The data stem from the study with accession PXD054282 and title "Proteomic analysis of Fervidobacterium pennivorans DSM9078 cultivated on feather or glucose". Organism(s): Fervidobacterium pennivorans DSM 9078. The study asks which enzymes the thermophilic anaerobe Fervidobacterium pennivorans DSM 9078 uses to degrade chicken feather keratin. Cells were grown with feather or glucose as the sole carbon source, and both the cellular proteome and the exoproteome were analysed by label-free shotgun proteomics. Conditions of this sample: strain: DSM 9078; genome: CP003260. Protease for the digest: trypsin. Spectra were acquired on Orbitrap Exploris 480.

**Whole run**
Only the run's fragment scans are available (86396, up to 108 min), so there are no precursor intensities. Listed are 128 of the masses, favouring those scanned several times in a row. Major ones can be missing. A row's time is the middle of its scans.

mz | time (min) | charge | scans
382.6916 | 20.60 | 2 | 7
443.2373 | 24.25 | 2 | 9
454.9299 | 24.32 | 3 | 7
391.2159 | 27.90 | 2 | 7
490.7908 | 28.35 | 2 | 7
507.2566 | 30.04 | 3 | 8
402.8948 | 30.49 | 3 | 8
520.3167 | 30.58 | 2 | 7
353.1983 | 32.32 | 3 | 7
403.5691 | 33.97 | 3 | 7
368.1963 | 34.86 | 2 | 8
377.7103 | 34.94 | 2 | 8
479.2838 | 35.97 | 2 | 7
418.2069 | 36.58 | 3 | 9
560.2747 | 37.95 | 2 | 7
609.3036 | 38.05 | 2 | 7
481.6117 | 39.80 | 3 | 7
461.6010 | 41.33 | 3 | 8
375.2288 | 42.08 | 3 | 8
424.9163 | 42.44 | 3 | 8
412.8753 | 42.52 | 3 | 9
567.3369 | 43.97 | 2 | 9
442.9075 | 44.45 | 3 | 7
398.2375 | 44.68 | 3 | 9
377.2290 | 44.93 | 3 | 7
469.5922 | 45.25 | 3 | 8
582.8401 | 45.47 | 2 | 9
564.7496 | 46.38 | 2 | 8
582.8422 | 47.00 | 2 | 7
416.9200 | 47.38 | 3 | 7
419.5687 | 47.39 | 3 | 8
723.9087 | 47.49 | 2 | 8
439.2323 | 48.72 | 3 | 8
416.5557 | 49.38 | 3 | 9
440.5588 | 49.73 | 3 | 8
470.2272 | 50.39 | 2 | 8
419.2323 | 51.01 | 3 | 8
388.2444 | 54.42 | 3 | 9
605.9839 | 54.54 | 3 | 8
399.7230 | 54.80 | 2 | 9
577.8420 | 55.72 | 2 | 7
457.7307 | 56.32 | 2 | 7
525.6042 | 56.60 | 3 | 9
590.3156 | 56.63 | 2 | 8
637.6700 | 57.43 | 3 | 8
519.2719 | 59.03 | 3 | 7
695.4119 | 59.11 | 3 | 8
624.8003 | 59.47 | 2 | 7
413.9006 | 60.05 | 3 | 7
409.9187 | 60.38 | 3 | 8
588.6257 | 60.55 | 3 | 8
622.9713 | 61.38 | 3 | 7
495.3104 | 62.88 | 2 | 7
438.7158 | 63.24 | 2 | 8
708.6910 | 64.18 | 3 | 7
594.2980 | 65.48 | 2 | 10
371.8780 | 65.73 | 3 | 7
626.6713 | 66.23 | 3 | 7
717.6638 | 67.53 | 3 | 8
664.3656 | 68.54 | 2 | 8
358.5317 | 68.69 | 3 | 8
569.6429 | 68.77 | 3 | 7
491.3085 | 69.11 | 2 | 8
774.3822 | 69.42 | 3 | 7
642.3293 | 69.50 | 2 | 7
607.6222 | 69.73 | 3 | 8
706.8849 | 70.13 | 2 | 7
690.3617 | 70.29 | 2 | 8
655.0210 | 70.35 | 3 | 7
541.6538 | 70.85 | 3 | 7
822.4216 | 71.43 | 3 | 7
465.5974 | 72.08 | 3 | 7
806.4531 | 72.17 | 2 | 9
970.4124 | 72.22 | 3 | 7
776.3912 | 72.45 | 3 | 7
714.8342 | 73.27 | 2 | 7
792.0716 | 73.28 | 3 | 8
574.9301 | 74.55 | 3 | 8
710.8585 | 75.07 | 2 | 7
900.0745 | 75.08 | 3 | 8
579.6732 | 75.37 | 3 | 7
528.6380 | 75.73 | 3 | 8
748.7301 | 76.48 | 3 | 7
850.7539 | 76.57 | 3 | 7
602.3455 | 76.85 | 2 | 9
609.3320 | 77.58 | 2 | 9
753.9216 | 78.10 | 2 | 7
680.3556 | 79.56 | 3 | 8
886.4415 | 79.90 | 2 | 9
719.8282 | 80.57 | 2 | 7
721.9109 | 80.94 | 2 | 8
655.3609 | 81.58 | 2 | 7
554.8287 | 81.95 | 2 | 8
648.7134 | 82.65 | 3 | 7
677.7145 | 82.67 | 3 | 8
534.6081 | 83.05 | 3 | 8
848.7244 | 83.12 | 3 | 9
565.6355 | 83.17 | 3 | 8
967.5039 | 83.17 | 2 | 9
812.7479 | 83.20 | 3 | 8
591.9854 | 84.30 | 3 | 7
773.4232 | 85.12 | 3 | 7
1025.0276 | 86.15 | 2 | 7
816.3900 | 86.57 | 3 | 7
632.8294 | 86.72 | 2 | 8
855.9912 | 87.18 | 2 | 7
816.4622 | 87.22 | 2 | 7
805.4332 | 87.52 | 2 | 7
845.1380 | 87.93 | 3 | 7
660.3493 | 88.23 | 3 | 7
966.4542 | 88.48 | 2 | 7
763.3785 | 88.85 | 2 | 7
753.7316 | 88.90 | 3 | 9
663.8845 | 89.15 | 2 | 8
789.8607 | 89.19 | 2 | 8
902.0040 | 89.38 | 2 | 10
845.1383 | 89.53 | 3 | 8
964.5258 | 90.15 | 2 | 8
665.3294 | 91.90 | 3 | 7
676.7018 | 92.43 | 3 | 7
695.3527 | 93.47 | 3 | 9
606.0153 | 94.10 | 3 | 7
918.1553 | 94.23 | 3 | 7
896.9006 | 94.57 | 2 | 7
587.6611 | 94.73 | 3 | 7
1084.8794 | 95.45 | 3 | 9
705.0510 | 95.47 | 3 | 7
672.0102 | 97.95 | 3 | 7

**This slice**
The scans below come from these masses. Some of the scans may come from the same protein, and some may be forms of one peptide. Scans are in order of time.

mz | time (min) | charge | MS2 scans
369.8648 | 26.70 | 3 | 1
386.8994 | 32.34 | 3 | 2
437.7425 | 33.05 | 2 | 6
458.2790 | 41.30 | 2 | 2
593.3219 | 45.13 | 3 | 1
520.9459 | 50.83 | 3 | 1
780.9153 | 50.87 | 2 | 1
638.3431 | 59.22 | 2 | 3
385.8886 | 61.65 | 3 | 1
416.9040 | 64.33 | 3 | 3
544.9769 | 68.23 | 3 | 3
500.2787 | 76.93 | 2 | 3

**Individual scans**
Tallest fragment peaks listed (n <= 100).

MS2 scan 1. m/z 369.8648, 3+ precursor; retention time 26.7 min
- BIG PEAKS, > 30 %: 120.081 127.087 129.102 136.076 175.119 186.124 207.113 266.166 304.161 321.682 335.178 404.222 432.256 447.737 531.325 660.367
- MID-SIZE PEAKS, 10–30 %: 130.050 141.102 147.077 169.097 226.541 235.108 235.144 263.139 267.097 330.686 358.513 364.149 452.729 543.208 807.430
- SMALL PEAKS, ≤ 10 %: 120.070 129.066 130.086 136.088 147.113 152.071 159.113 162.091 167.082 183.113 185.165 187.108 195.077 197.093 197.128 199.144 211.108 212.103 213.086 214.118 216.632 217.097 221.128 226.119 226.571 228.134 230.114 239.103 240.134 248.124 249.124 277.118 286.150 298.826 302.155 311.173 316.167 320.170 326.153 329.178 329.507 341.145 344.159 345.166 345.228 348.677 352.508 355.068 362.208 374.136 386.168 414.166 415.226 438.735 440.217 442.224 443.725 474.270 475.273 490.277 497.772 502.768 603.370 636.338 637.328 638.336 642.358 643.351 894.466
Explained peaks: y1 (175.119); y2 (304.161); y3 (432.256); y3++ (216.632); y4 (531.325); y4++ (266.166); y5 (660.367); y5++ (330.686); y6 (807.430); y6++ (404.222); y7 (894.466); y7++ (447.737); y7+++ (298.826); b2 (214.118); y2-H2O (286.150); y3-NH3 (415.226); y5-H2O (642.358); y5-H2O++ (321.682); y7-H2O++ (438.735); b2-NH3 (197.093); a2 (186.124); VS-CO internal (159.113); VS-H2O internal (169.097); VS internal (187.108); SF-CO internal (207.113); SF-H2O internal (217.097); SF internal (235.108); FE-CO internal (249.124); FE internal (277.118); SFE internal (364.149); Imm-F (120.081)
Top hit: NVSFEVKER (99%)
Protein: ATPase component of various ABC-type transport systems with duplicated ATPase domain (Ferpe_0405, H9UAK2)

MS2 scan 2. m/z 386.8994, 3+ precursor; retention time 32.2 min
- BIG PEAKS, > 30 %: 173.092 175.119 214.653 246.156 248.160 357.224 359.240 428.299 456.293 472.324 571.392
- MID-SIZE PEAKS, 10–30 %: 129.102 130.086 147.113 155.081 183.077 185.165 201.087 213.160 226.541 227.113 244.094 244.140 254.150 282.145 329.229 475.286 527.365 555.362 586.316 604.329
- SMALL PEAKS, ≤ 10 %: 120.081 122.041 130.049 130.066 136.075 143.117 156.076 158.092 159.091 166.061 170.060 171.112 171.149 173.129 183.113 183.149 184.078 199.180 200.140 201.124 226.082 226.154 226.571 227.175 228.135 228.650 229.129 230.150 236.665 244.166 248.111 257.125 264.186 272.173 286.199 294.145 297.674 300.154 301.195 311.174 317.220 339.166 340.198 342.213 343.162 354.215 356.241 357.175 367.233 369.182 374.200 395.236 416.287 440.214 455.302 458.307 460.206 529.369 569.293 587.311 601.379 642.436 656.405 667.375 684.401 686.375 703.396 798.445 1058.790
Explained peaks: y1 (147.113); y2 (248.160); y4 (475.286); y5 (604.329); y6 (703.396); b2 (244.140); b3 (357.224); b4 (456.293); b4++ (228.650); b5 (555.362); b6 (684.401); b7 (798.445); y1-H2O (129.102); y1-NH3 (130.086); y2-H2O (230.150); y5-H2O (586.316); y6-NH3 (686.375); b2-NH3 (227.113); b3-NH3 (340.198); b6-NH3 (667.375); a3 (329.229); a4 (428.299); a5 (527.365); a6 (656.405); ENL-H2O internal (339.166); VEN internal (343.162); ENL internal (357.175)
Top hit: SRLVVENLTK (99%)
Protein: ATPase component of various ABC-type transport systems with duplicated ATPase domain (Ferpe_0405, H9UAK2)
Likely interfering peptide: EAVLIAR [z=2] - y1 (175.119); b2 (201.087); y2 (246.156); b3 (300.154); y3 (359.240); y4 (472.324); y5 (571.392)

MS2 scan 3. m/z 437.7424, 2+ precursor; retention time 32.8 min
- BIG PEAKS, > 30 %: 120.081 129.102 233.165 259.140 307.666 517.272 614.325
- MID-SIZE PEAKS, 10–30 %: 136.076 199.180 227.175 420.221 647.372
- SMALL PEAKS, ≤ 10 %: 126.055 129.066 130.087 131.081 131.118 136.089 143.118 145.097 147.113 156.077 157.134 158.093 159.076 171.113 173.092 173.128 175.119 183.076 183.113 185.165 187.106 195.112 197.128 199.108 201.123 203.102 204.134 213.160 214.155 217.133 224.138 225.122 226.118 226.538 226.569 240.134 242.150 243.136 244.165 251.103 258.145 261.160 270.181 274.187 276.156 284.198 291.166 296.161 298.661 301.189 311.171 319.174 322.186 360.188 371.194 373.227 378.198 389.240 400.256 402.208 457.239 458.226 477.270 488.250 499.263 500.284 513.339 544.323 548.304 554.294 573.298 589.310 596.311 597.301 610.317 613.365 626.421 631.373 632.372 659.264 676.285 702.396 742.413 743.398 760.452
Explained peaks: y1 (175.119); y3 (319.174); y4 (420.221); y5 (517.272); y5++ (259.140); y6 (614.325); y6++ (307.666); b2 (261.160); y1-NH3 (158.093); y4-H2O (402.208); y5-H2O (499.263); y6-H2O (596.311); y6-NH3 (597.301); y6-H2O++ (298.661); a2 (233.165); PT-CO internal (171.113); PP internal (195.112); PT internal (199.108); PPT internal (296.161); Imm-F (120.081)
Top hit: LFPPTSGR (98%)
Protein: ATPase component of various ABC-type transport systems with duplicated ATPase domain (Ferpe_0405, H9UAK2)
Likely interfering peptide: ILVAVSSGK [z=2] - y1 (147.113); y2 (204.134); b2 (227.175); y3 (291.166); y4 (378.198); y5 (477.270); y6 (548.304); y7 (647.372); y8 (760.452)

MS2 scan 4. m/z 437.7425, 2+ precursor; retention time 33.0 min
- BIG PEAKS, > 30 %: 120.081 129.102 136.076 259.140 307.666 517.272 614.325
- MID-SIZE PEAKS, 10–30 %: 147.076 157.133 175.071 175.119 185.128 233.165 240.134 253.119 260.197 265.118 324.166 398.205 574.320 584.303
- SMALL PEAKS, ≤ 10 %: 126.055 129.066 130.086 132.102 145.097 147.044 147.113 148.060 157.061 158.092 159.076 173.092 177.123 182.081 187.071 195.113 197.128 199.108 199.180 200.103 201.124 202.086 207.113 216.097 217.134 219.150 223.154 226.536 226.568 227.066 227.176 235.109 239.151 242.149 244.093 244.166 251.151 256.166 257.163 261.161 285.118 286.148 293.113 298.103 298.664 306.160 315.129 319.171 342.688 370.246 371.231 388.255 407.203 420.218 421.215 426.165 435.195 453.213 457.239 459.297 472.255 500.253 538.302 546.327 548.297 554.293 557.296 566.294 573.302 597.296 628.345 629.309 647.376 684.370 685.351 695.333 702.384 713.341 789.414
Same precursor as scan 3 and at about the same time. Recurring here: that scan's b2, y1, y3, y4, y5, y5++, y6 and y6++.
Explained peaks: y1 (175.119); y3 (319.171); y4 (420.218); y5 (517.272); y5++ (259.140); y6 (614.325); y6++ (307.666); b2 (261.161); y1-NH3 (158.092); y6-NH3 (597.296); y6-H2O++ (298.664); b5-H2O (538.302); a2 (233.165); Imm-F (120.081)
Top hit: LFPPTSGR (95%)
Protein: ATPase component of various ABC-type transport systems with duplicated ATPase domain (Ferpe_0405, H9UAK2)

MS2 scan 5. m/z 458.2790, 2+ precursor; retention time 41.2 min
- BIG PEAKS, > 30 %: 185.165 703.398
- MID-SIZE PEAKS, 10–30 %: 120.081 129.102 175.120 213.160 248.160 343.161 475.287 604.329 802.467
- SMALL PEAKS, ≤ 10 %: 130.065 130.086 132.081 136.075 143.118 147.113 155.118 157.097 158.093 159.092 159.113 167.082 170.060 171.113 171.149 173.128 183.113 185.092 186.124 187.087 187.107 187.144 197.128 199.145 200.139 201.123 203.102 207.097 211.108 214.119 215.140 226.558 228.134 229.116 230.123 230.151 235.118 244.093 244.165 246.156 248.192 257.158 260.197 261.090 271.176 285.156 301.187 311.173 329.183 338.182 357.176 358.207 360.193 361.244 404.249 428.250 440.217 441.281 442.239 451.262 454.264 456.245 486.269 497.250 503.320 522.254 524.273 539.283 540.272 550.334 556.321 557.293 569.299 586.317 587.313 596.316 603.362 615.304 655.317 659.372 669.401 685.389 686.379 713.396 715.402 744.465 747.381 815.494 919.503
Compared with scan 2, the neutral mass is about 243.13 Da lighter. The peaks in common include scan 2's y1, y2, y4, y5 and y6. Moved by the same mass: scan 2's b4 to 213.160 (b2 here).
Explained peaks: y1 (147.113); y2 (248.160); y3 (361.244); y4 (475.287); y5 (604.329); y6 (703.398); y7 (802.467); b2 (213.160); y1-H2O (129.102); y1-NH3 (130.086); y2-H2O (230.151); y5-H2O (586.317); y6-H2O (685.389); a2 (185.165); VV-CO internal (171.149); LT-CO internal (187.144); LT-H2O internal (197.128); VV internal (199.145); VE-CO internal (201.123); VE-H2O internal (211.108); LT internal (215.140); VE internal (229.116); EN internal (244.093); NLT-H2O internal (311.173); NLT internal (329.183); VEN internal (343.161); ENL internal (357.176); VENL internal (456.245)
Top hit: LVVENLTK (99%)
Protein: ATPase component of various ABC-type transport systems with duplicated ATPase domain (Ferpe_0405, H9UAK2)
Likely interfering peptide: VAGAIVGSLK [z=2] - b2 (171.113); b3 (228.134); y2 (260.197); y4 (404.249); y5 (503.320); y8 (744.465); y9 (815.494)

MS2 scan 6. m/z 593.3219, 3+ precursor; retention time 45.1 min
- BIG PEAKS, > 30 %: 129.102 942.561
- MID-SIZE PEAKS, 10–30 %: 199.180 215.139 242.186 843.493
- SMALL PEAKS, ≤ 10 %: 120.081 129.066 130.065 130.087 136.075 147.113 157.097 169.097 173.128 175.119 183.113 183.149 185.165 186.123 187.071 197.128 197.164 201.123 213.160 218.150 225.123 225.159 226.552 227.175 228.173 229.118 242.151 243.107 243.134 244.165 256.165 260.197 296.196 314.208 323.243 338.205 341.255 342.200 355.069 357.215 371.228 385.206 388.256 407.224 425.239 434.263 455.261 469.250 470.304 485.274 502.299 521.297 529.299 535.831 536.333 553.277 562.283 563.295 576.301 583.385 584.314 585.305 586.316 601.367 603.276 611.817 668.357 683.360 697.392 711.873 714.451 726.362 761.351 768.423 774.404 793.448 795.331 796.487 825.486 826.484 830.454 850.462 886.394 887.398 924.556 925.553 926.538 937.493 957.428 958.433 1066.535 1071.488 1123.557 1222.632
Explained peaks: y1 (147.113); y2 (218.150); y5 (521.297); y8 (793.448); y9 (850.462); y10 (937.493); y10++ (469.250); y11 (1066.535); y12 (1123.557); y12++ (562.283); y13 (1222.632); y13++ (611.817); y14++ (668.357); y15++ (711.873); y16++ (768.423); b2 (243.134); y1-H2O (129.102); y1-NH3 (130.087); y2-NH3 (201.123); y12-H2O++ (553.277); b2-H2O (225.123); b3-H2O (338.205); b4-H2O (425.239); a2 (215.139); ILS-H2O internal (296.196); ILS internal (314.208); SLVG internal (357.215)
Top hit: EILSLVGESGSGKTTTAK (99%)
Protein: ATPase component of various ABC-type transport systems with duplicated ATPase domain (Ferpe_0405, H9UAK2)
Likely interfering peptide: ILAC(cam)YESSLK [z=2] - b2 (227.175); y2 (260.197); y4 (434.263); y6 (726.362); y7 (886.394); y8 (957.428)

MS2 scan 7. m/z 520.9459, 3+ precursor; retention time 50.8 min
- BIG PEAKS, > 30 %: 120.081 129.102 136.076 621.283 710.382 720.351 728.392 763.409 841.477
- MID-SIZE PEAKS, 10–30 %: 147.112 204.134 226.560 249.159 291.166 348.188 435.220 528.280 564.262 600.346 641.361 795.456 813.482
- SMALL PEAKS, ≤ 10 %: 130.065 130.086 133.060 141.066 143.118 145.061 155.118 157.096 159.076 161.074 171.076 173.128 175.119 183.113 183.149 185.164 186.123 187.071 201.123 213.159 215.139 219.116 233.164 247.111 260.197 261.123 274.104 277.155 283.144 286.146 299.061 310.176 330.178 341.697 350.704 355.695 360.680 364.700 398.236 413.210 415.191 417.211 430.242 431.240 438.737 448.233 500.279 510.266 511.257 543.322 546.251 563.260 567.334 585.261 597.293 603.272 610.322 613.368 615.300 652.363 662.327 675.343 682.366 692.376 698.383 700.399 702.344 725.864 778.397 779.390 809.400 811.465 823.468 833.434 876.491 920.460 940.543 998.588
Explained peaks: y1 (147.112); y2 (204.134); y3 (291.166); y4 (348.188); y5 (435.220); y6 (564.262); y7 (621.283); y8 (720.351); y8++ (360.680); y9 (833.434); y10 (920.460); b3 (415.191); b4 (528.280); b5 (641.361); b6 (728.392); b6++ (364.700); b7 (841.477); b8 (940.543); y1-H2O (129.102); y1-NH3 (130.086); y2-H2O (186.123); y4-H2O (330.178); y5-H2O (417.211); y6-H2O (546.251); y7-H2O (603.272); y8-H2O (702.344); b4-H2O (510.266); b6-H2O (710.382); b6-H2O++ (355.695); b7-H2O (823.468); a4 (500.279); a5 (613.368); a6 (700.399); a7 (813.482); SG internal (145.061); VG internal (157.096); GE-CO internal (159.076); LS-CO internal (173.128); LS-H2O internal (183.113); LV-CO internal (185.164); GE internal (187.071); LS internal (201.123); LV internal (213.159); GES internal (274.104)
Top hit: EREILSLVGESGSGK (99%)
Protein: ATPase component of various ABC-type transport systems with duplicated ATPase domain (Ferpe_0405, H9UAK2)
Likely interfering peptide: YIYGIGPTR [z=2] - y1 (175.119); b2 (277.155); y4 (430.242); y5 (543.322); y6 (600.346); b5 (610.322); y7 (763.409); y8 (876.491)

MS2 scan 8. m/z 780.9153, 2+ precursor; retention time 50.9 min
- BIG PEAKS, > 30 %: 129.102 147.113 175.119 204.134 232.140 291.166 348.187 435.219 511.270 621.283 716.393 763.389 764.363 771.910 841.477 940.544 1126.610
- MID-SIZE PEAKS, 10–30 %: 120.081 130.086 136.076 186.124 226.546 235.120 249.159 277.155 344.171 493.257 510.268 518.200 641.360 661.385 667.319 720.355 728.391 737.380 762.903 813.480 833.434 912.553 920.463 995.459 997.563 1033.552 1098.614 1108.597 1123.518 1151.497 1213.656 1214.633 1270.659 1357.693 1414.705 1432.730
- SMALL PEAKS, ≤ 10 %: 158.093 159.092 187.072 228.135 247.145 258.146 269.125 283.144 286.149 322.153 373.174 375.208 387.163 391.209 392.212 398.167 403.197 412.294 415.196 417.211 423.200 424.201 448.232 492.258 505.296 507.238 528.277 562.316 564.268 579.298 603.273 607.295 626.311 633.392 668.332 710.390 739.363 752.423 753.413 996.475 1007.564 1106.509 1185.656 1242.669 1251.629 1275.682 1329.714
Same neutral mass as scan 7, at another charge and at about the same time. Recurring here: that scan's y2, y3, y4, y5, y7, y8, y9 and y10.
Explained peaks: y1 (147.113); y2 (204.134); y3 (291.166); y4 (348.187); y5 (435.219); y7 (621.283); y8 (720.355); y9 (833.434); y10 (920.463); y11 (1033.552); y13 (1275.682); y14++ (716.393); b2 (286.149); b3 (415.196); b4 (528.277); b5 (641.360); b6 (728.391); b7 (841.477); b8 (940.544); b9 (997.563); b10 (1126.610); b12 (1270.659); b13 (1357.693); b14 (1414.705); y1-H2O (129.102); y1-NH3 (130.086); y2-H2O (186.124); y5-H2O (417.211); y7-H2O (603.273); b2-NH3 (269.125); b3-NH3 (398.167); b4-H2O (510.268); b10-H2O (1108.597); a7 (813.480); a8 (912.553); a10 (1098.614); a12 (1242.669); precursor-H2O++ (771.910); GE internal (187.072); VGES internal (373.174)
Top hit: EREILSLVGESGSGK (99%)
Protein: ATPase component of various ABC-type transport systems with duplicated ATPase domain (Ferpe_0405, H9UAK2)

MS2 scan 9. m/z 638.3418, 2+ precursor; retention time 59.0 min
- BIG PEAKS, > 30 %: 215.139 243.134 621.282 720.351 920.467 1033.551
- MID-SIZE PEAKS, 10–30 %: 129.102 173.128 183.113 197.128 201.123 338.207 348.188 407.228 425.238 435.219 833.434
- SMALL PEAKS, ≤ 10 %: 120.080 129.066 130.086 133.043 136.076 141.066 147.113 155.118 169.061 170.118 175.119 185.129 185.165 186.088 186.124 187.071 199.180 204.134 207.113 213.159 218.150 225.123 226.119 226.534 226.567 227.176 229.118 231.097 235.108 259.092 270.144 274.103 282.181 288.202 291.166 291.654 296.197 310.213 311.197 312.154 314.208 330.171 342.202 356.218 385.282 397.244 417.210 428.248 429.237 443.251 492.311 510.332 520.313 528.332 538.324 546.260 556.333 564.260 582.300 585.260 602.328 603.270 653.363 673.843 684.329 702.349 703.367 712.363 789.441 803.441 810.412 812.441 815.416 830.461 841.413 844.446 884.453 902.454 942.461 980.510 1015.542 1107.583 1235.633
Relative to scan 7, this peptide measures about 285.15 Da lighter. Recurring here: scan 7's y3, y4, y5, y6, y7, y8, y9 and y10. Moved by the same mass: that scan's b4 to 243.134 (b2 here), b5 to 356.218 (b3 here), b6 to 443.251 (b4 here), b7 to 556.333 (b5 here).
Explained peaks: y1 (147.113); y2 (204.134); y3 (291.166); y4 (348.188); y5 (435.219); y6 (564.260); y7 (621.282); y8 (720.351); y9 (833.434); y10 (920.467); y11 (1033.551); b2 (243.134); b3 (356.218); b4 (443.251); b5 (556.333); y1-H2O (129.102); y1-NH3 (130.086); y2-H2O (186.124); y5-H2O (417.210); y7-H2O (603.270); y10-H2O (902.454); y11-H2O (1015.542); b2-H2O (225.123); b3-H2O (338.207); b4-H2O (425.238); b5-H2O (538.324); a2 (215.139); GE-H2O internal (169.061); LS-CO internal (173.128); LS-H2O internal (183.113); LV-CO internal (185.165); GE internal (187.071); IL-CO internal (199.180); LS internal (201.123); LV internal (213.159); IL internal (227.176); GES internal (274.103); ILS-H2O internal (296.197); ILS internal (314.208)
Top hit: EILSLVGESGSGK (99%)
Protein: ATPase component of various ABC-type transport systems with duplicated ATPase domain (Ferpe_0405, H9UAK2)

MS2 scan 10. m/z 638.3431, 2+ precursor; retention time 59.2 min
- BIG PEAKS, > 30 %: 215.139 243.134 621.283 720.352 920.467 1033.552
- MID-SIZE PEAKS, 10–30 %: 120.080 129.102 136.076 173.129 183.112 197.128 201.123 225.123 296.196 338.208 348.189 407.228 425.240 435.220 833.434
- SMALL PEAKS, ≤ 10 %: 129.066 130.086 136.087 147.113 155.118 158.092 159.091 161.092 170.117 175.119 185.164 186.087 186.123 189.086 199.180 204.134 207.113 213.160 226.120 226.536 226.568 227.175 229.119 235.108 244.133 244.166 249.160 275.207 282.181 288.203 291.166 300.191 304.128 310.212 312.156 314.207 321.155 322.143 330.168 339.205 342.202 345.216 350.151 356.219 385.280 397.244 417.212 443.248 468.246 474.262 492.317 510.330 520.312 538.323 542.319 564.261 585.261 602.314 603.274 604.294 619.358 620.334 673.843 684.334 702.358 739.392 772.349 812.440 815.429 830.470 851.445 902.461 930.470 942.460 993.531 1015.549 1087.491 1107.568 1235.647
Same precursor as scan 9 and at about the same time. Shared peaks include scan 9's y4, y5, y6, y7, y8, y9, y10 and y11.
Explained peaks: y1 (147.113); y2 (204.134); y3 (291.166); y4 (348.189); y5 (435.220); y6 (564.261); y7 (621.283); y8 (720.352); y9 (833.434); y10 (920.467); y11 (1033.552); b2 (243.134); b3 (356.219); b4 (443.248); y1-H2O (129.102); y1-NH3 (130.086); y2-H2O (186.123); y5-H2O (417.212); y7-H2O (603.274); y9-H2O (815.429); y10-H2O (902.461); y11-H2O (1015.549); b2-H2O (225.123); b3-H2O (338.208); b4-H2O (425.240); b5-H2O (538.323); a2 (215.139); LS-CO internal (173.129); LS-H2O internal (183.112); LV-CO internal (185.164); IL-CO internal (199.180); LS internal (201.123); LV internal (213.160); IL internal (227.175); SLV-H2O internal (282.181); ILS-H2O internal (296.196); SLV internal (300.191); ILS internal (314.207)
Top hit: EILSLVGESGSGK (99%)
Protein: ATPase component of various ABC-type transport systems with duplicated ATPase domain (Ferpe_0405, H9UAK2)

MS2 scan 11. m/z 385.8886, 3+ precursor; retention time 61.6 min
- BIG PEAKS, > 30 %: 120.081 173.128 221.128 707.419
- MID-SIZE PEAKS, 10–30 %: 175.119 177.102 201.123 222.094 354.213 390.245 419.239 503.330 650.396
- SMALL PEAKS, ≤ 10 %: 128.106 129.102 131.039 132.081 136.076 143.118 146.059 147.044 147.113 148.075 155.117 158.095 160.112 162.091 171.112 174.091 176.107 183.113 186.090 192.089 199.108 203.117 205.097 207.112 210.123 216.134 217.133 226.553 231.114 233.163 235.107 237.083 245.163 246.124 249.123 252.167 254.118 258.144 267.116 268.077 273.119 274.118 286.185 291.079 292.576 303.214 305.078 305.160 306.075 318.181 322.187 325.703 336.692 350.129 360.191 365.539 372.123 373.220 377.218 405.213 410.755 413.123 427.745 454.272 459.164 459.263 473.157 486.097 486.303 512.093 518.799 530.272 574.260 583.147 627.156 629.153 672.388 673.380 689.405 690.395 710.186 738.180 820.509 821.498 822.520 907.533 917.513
Explained peaks: y1 (175.119); y2 (303.214); y3 (390.245); y4 (503.330); y4++ (252.167); y5 (650.396); y5++ (325.703); y6 (707.419); y6++ (354.213); y7 (820.509); y7++ (410.755); y8 (907.533); y8++ (454.272); b2 (249.123); y1-NH3 (158.095); y2-NH3 (286.185); y3-NH3 (373.220); y4-NH3 (486.303); y6-H2O (689.405); y6-NH3 (690.395); y9-H2O++ (518.799); b2-H2O (231.114); a2 (221.128); IG-CO internal (143.118); IG internal (171.112); SI-CO internal (173.128); GF-CO internal (177.102); SI-H2O internal (183.113); SI internal (201.123); GF internal (205.097); FS-CO internal (207.112); SK internal (216.134); FS internal (235.107); SIG internal (258.144); IGF internal (318.181); FSIG internal (405.213); Imm-F (120.081)
Top hit: TFSIGFLSKR (99%)
Protein: ATPase component of various ABC-type transport systems with duplicated ATPase domain (Ferpe_0405, H9UAK2)

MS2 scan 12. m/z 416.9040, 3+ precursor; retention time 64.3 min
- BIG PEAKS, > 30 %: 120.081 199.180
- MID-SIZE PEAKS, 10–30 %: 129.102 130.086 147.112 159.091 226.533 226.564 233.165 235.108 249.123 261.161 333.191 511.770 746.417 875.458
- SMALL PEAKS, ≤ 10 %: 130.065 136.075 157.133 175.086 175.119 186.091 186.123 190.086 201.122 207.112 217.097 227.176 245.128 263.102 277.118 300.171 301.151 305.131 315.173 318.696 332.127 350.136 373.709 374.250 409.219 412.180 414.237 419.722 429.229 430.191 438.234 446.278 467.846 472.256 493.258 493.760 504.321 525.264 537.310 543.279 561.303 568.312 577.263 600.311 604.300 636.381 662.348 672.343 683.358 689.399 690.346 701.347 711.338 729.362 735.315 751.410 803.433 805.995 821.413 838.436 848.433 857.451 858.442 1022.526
Explained peaks: y1 (147.112); y2 (333.191); y3 (446.278); y4 (561.303); y5 (689.399); y6 (746.417); y6++ (373.709); y7 (875.458); y7++ (438.234); y8 (1022.526); y8++ (511.770); y9++ (568.312); b2 (227.176); b3 (374.250); b7 (803.433); y1-H2O (129.102); y1-NH3 (130.086); y7-H2O (857.451); y7-NH3 (858.442); y7-H2O++ (429.229); b9-NH3++ (543.279); a2 (199.180); GK internal (186.123); LF-CO internal (233.165); FE-CO internal (249.123); LF internal (261.161); FE internal (277.118); IW internal (300.171); GKD internal (301.151); GKDI internal (414.237); EGKD internal (430.191); Imm-F (120.081); Imm-W (159.091)
Top hit: ILFEGKDIWK (99%)
Protein: ATPase component of various ABC-type transport systems with duplicated ATPase domain (Ferpe_0405, H9UAK2)

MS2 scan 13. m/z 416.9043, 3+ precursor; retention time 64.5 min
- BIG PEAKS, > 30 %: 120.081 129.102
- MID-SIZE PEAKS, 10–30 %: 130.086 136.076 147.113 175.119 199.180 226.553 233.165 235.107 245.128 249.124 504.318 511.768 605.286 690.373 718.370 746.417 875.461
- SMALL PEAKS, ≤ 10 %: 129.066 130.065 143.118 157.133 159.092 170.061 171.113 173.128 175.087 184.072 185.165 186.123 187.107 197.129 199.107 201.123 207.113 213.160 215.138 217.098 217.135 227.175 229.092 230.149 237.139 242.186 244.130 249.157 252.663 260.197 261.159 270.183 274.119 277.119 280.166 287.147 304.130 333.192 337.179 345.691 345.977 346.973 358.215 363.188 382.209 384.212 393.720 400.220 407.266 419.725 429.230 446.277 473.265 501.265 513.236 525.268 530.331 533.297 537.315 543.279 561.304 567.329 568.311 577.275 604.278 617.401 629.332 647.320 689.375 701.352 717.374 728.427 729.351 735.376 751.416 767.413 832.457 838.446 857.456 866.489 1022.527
Same precursor as scan 12 and at about the same time. Shared peaks include that scan's y2, y3, y4, y6, y7, y8, y8++ and y9++.
Explained peaks: y1 (147.113); y2 (333.192); y3 (446.277); y4 (561.304); y6 (746.417); y7 (875.461); y8 (1022.527); y8++ (511.768); y9++ (568.311); b2 (227.175); y1-H2O (129.102); y1-NH3 (130.086); y7-H2O (857.456); y7-H2O++ (429.230); b9-NH3++ (543.279); a2 (199.180); Imm-F (120.081); Imm-W (159.092)
Top hit: ILFEGKDIWK (99%)
Protein: ATPase component of various ABC-type transport systems with duplicated ATPase domain (Ferpe_0405, H9UAK2)
Likely interfering peptide: TKDGVQLPFLK [z=3] - b2 (230.149); y2 (260.197); y3 (407.266); b5 (501.265); y4 (504.318); y5 (617.401)

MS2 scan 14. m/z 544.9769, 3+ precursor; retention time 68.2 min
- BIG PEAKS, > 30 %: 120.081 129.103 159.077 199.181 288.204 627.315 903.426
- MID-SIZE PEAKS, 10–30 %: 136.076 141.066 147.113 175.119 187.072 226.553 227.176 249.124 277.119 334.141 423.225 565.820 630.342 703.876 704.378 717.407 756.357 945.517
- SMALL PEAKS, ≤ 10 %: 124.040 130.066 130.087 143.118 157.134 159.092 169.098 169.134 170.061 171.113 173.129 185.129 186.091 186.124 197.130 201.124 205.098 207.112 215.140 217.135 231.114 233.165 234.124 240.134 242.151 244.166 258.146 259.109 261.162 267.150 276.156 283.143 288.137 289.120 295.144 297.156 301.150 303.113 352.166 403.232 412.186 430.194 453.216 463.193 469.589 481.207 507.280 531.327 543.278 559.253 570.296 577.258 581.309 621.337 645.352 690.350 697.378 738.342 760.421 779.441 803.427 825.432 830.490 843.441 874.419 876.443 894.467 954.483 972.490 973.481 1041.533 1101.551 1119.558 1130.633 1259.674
Relative to scan 13, the neutral mass is about 384.22 Da heavier. Recurring here: scan 13's b2. Shifted by that mass: scan 13's y1 to 531.327 (y4 here), y2 to 717.407 (y5 here), y3 to 830.490 (y6 here), y4 to 945.517 (y7 here), y6 to 1130.633 (y9 here).
Explained peaks: y1 (175.119); y2 (288.204); y3 (403.232); y4 (531.327); y5 (717.407); y6 (830.490); y7 (945.517); y9 (1130.633); y9++ (565.820); y10 (1259.674); y10++ (630.342); y11++ (703.876); y11+++ (469.589); y12++ (760.421); y12+++ (507.280); b2 (227.176); b7 (803.427); y10-H2O++ (621.337); a2 (199.181); GKD internal (301.150); EGKD internal (430.194); Imm-F (120.081); Imm-W (159.092); y11++ M+1 (704.378)
Top hit: ILFEGKDIWKDIR (99%)
Protein: ATPase component of various ABC-type transport systems with duplicated ATPase domain (Ferpe_0405, H9UAK2)
Likely interfering peptide: GEFEGFFEK [z=2] - y1 (147.113); b2 (187.072); y2 (276.156); b3 (334.141); y3 (423.225); y4 (570.296); y5 (627.315); y6 (756.357); y7 (903.426)

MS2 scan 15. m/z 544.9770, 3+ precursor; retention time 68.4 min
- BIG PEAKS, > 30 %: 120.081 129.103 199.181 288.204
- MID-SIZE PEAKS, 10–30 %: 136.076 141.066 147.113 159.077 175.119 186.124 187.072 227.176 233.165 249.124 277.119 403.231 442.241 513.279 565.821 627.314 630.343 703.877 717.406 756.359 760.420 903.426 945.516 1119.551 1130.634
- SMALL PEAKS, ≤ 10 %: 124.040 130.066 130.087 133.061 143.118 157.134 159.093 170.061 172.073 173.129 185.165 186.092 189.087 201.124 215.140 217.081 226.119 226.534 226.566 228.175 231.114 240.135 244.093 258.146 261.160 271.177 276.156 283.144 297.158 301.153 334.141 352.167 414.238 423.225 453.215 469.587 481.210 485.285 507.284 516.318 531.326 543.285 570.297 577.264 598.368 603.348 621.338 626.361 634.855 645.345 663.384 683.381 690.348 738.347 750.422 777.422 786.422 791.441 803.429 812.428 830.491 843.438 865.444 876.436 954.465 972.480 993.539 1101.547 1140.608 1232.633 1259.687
Same precursor as scan 14 and at about the same time. Shared peaks include that scan's y9, y9++, y10, y10++, y11++, y11+++, y12++ and y12+++.
Explained peaks: y1 (175.119); y2 (288.204); y3 (403.231); y4 (531.326); y5 (717.406); y6 (830.491); y7 (945.516); y9 (1130.634); y9++ (565.821); y10 (1259.687); y10++ (630.343); y11++ (703.877); y11+++ (469.587); y12++ (760.420); y12+++ (507.284); b2 (227.176); b7 (803.429); y2-NH3 (271.177); y10-H2O++ (621.338); b9-NH3++ (543.285); a2 (199.181); GK internal (186.124); LF-CO internal (233.165); FE-CO internal (249.124); LF internal (261.160); FE internal (277.119); GKD internal (301.153); GKDI internal (414.238); Imm-F (120.081); Imm-W (159.093)
Top hit: ILFEGKDIWKDIR (99%)
Protein: ATPase component of various ABC-type transport systems with duplicated ATPase domain (Ferpe_0405, H9UAK2)
Likely interfering peptide: GEFEGFFEK [z=2] - y1 (147.113); b2 (187.072); y2 (276.156); b3 (334.141); y3 (423.225); y4 (570.297); y5 (627.314); y6 (756.359); y7 (903.426)

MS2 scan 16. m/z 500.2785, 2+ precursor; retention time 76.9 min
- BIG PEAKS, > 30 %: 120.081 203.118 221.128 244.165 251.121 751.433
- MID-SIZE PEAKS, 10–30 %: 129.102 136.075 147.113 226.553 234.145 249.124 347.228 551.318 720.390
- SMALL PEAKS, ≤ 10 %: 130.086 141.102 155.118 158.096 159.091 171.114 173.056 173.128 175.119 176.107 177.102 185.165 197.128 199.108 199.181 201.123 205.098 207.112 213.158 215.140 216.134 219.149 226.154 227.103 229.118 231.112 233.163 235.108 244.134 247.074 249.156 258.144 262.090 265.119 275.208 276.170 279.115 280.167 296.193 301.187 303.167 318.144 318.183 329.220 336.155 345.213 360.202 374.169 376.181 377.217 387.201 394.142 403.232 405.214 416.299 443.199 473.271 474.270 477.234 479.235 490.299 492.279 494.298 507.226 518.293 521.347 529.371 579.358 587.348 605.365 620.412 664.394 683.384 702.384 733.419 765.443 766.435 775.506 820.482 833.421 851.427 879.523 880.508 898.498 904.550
Against scan 11, this peptide measures about 156.10 Da lighter. Shared peaks include scan 11's b2. Moved by the same mass: scan 11's y2 to 147.113 (y1 here), y3 to 234.145 (y2 here), y4 to 347.228 (y3 here), y5 to 494.298 (y4 here), y6 to 551.318 (y5 here).
Explained peaks: y1 (147.113); y2 (234.145); y3 (347.228); y4 (494.298); y5 (551.318); y6 (664.394); y7 (751.433); y8 (898.498); b2 (249.124); b3 (336.155); y1-H2O (129.102); y1-NH3 (130.086); y2-H2O (216.134); y3-H2O (329.220); y7-H2O (733.419); b2-H2O (231.112); b3-H2O (318.144); a2 (221.128); IG internal (171.114); SI-CO internal (173.128); GF-CO internal (177.102); SI internal (201.123); GF internal (205.098); FS-CO internal (207.112); FS internal (235.108); SIG internal (258.144); IGF internal (318.183); FSIG internal (405.214); Imm-F (120.081)
Top hit: TFSIGFLSK (99%)
Protein: ATPase component of various ABC-type transport systems with duplicated ATPase domain (Ferpe_0405, H9UAK2)
Likely interfering peptide: FMDLFTPK [z=2] - y2 (244.165); b2 (279.115); y3 (345.213); b3 (394.142); y4 (492.279); b4 (507.226); y5 (605.365); y6 (720.390); y7 (851.427)

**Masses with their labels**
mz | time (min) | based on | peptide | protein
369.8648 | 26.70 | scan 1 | NVSFEVKER | ATPase component of various ABC-type transport systems with duplicated ATPase domain (H9UAK2)
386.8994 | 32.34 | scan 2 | SRLVVENLTK | ATPase component of various ABC-type transport systems with duplicated ATPase domain (H9UAK2)
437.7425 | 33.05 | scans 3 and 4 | LFPPTSGR | ATPase component of various ABC-type transport systems with duplicated ATPase domain (H9UAK2)
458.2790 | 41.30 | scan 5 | LVVENLTK | ATPase component of various ABC-type transport systems with duplicated ATPase domain (H9UAK2)
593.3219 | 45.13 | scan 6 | EILSLVGESGSGKTTTAK | ATPase component of various ABC-type transport systems with duplicated ATPase domain (H9UAK2)
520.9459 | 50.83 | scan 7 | EREILSLVGESGSGK | ATPase component of various ABC-type transport systems with duplicated ATPase domain (H9UAK2)
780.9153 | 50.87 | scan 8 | EREILSLVGESGSGK | ATPase component of various ABC-type transport systems with duplicated ATPase domain (H9UAK2)
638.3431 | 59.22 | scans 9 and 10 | EILSLVGESGSGK | ATPase component of various ABC-type transport systems with duplicated ATPase domain (H9UAK2)
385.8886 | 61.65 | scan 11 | TFSIGFLSKR | ATPase component of various ABC-type transport systems with duplicated ATPase domain (H9UAK2)
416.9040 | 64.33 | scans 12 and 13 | ILFEGKDIWK | ATPase component of various ABC-type transport systems with duplicated ATPase domain (H9UAK2)
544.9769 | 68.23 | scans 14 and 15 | ILFEGKDIWKDIR | ATPase component of various ABC-type transport systems with duplicated ATPase domain (H9UAK2)
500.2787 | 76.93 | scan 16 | TFSIGFLSK | ATPase component of various ABC-type transport systems with duplicated ATPase domain (H9UAK2)

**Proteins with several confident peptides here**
- Scans 1, 2, 3, 4, 5, 6, 7, 8, 9, 10, 11, 12, 13, 14, 15 and 16: 11 peptides of ATPase component of various ABC-type transport systems with duplicated ATPase domain (Ferpe_0405, H9UAK2). These scans cover residues 12-31, 38-64 and 69-89 of its 278 residues.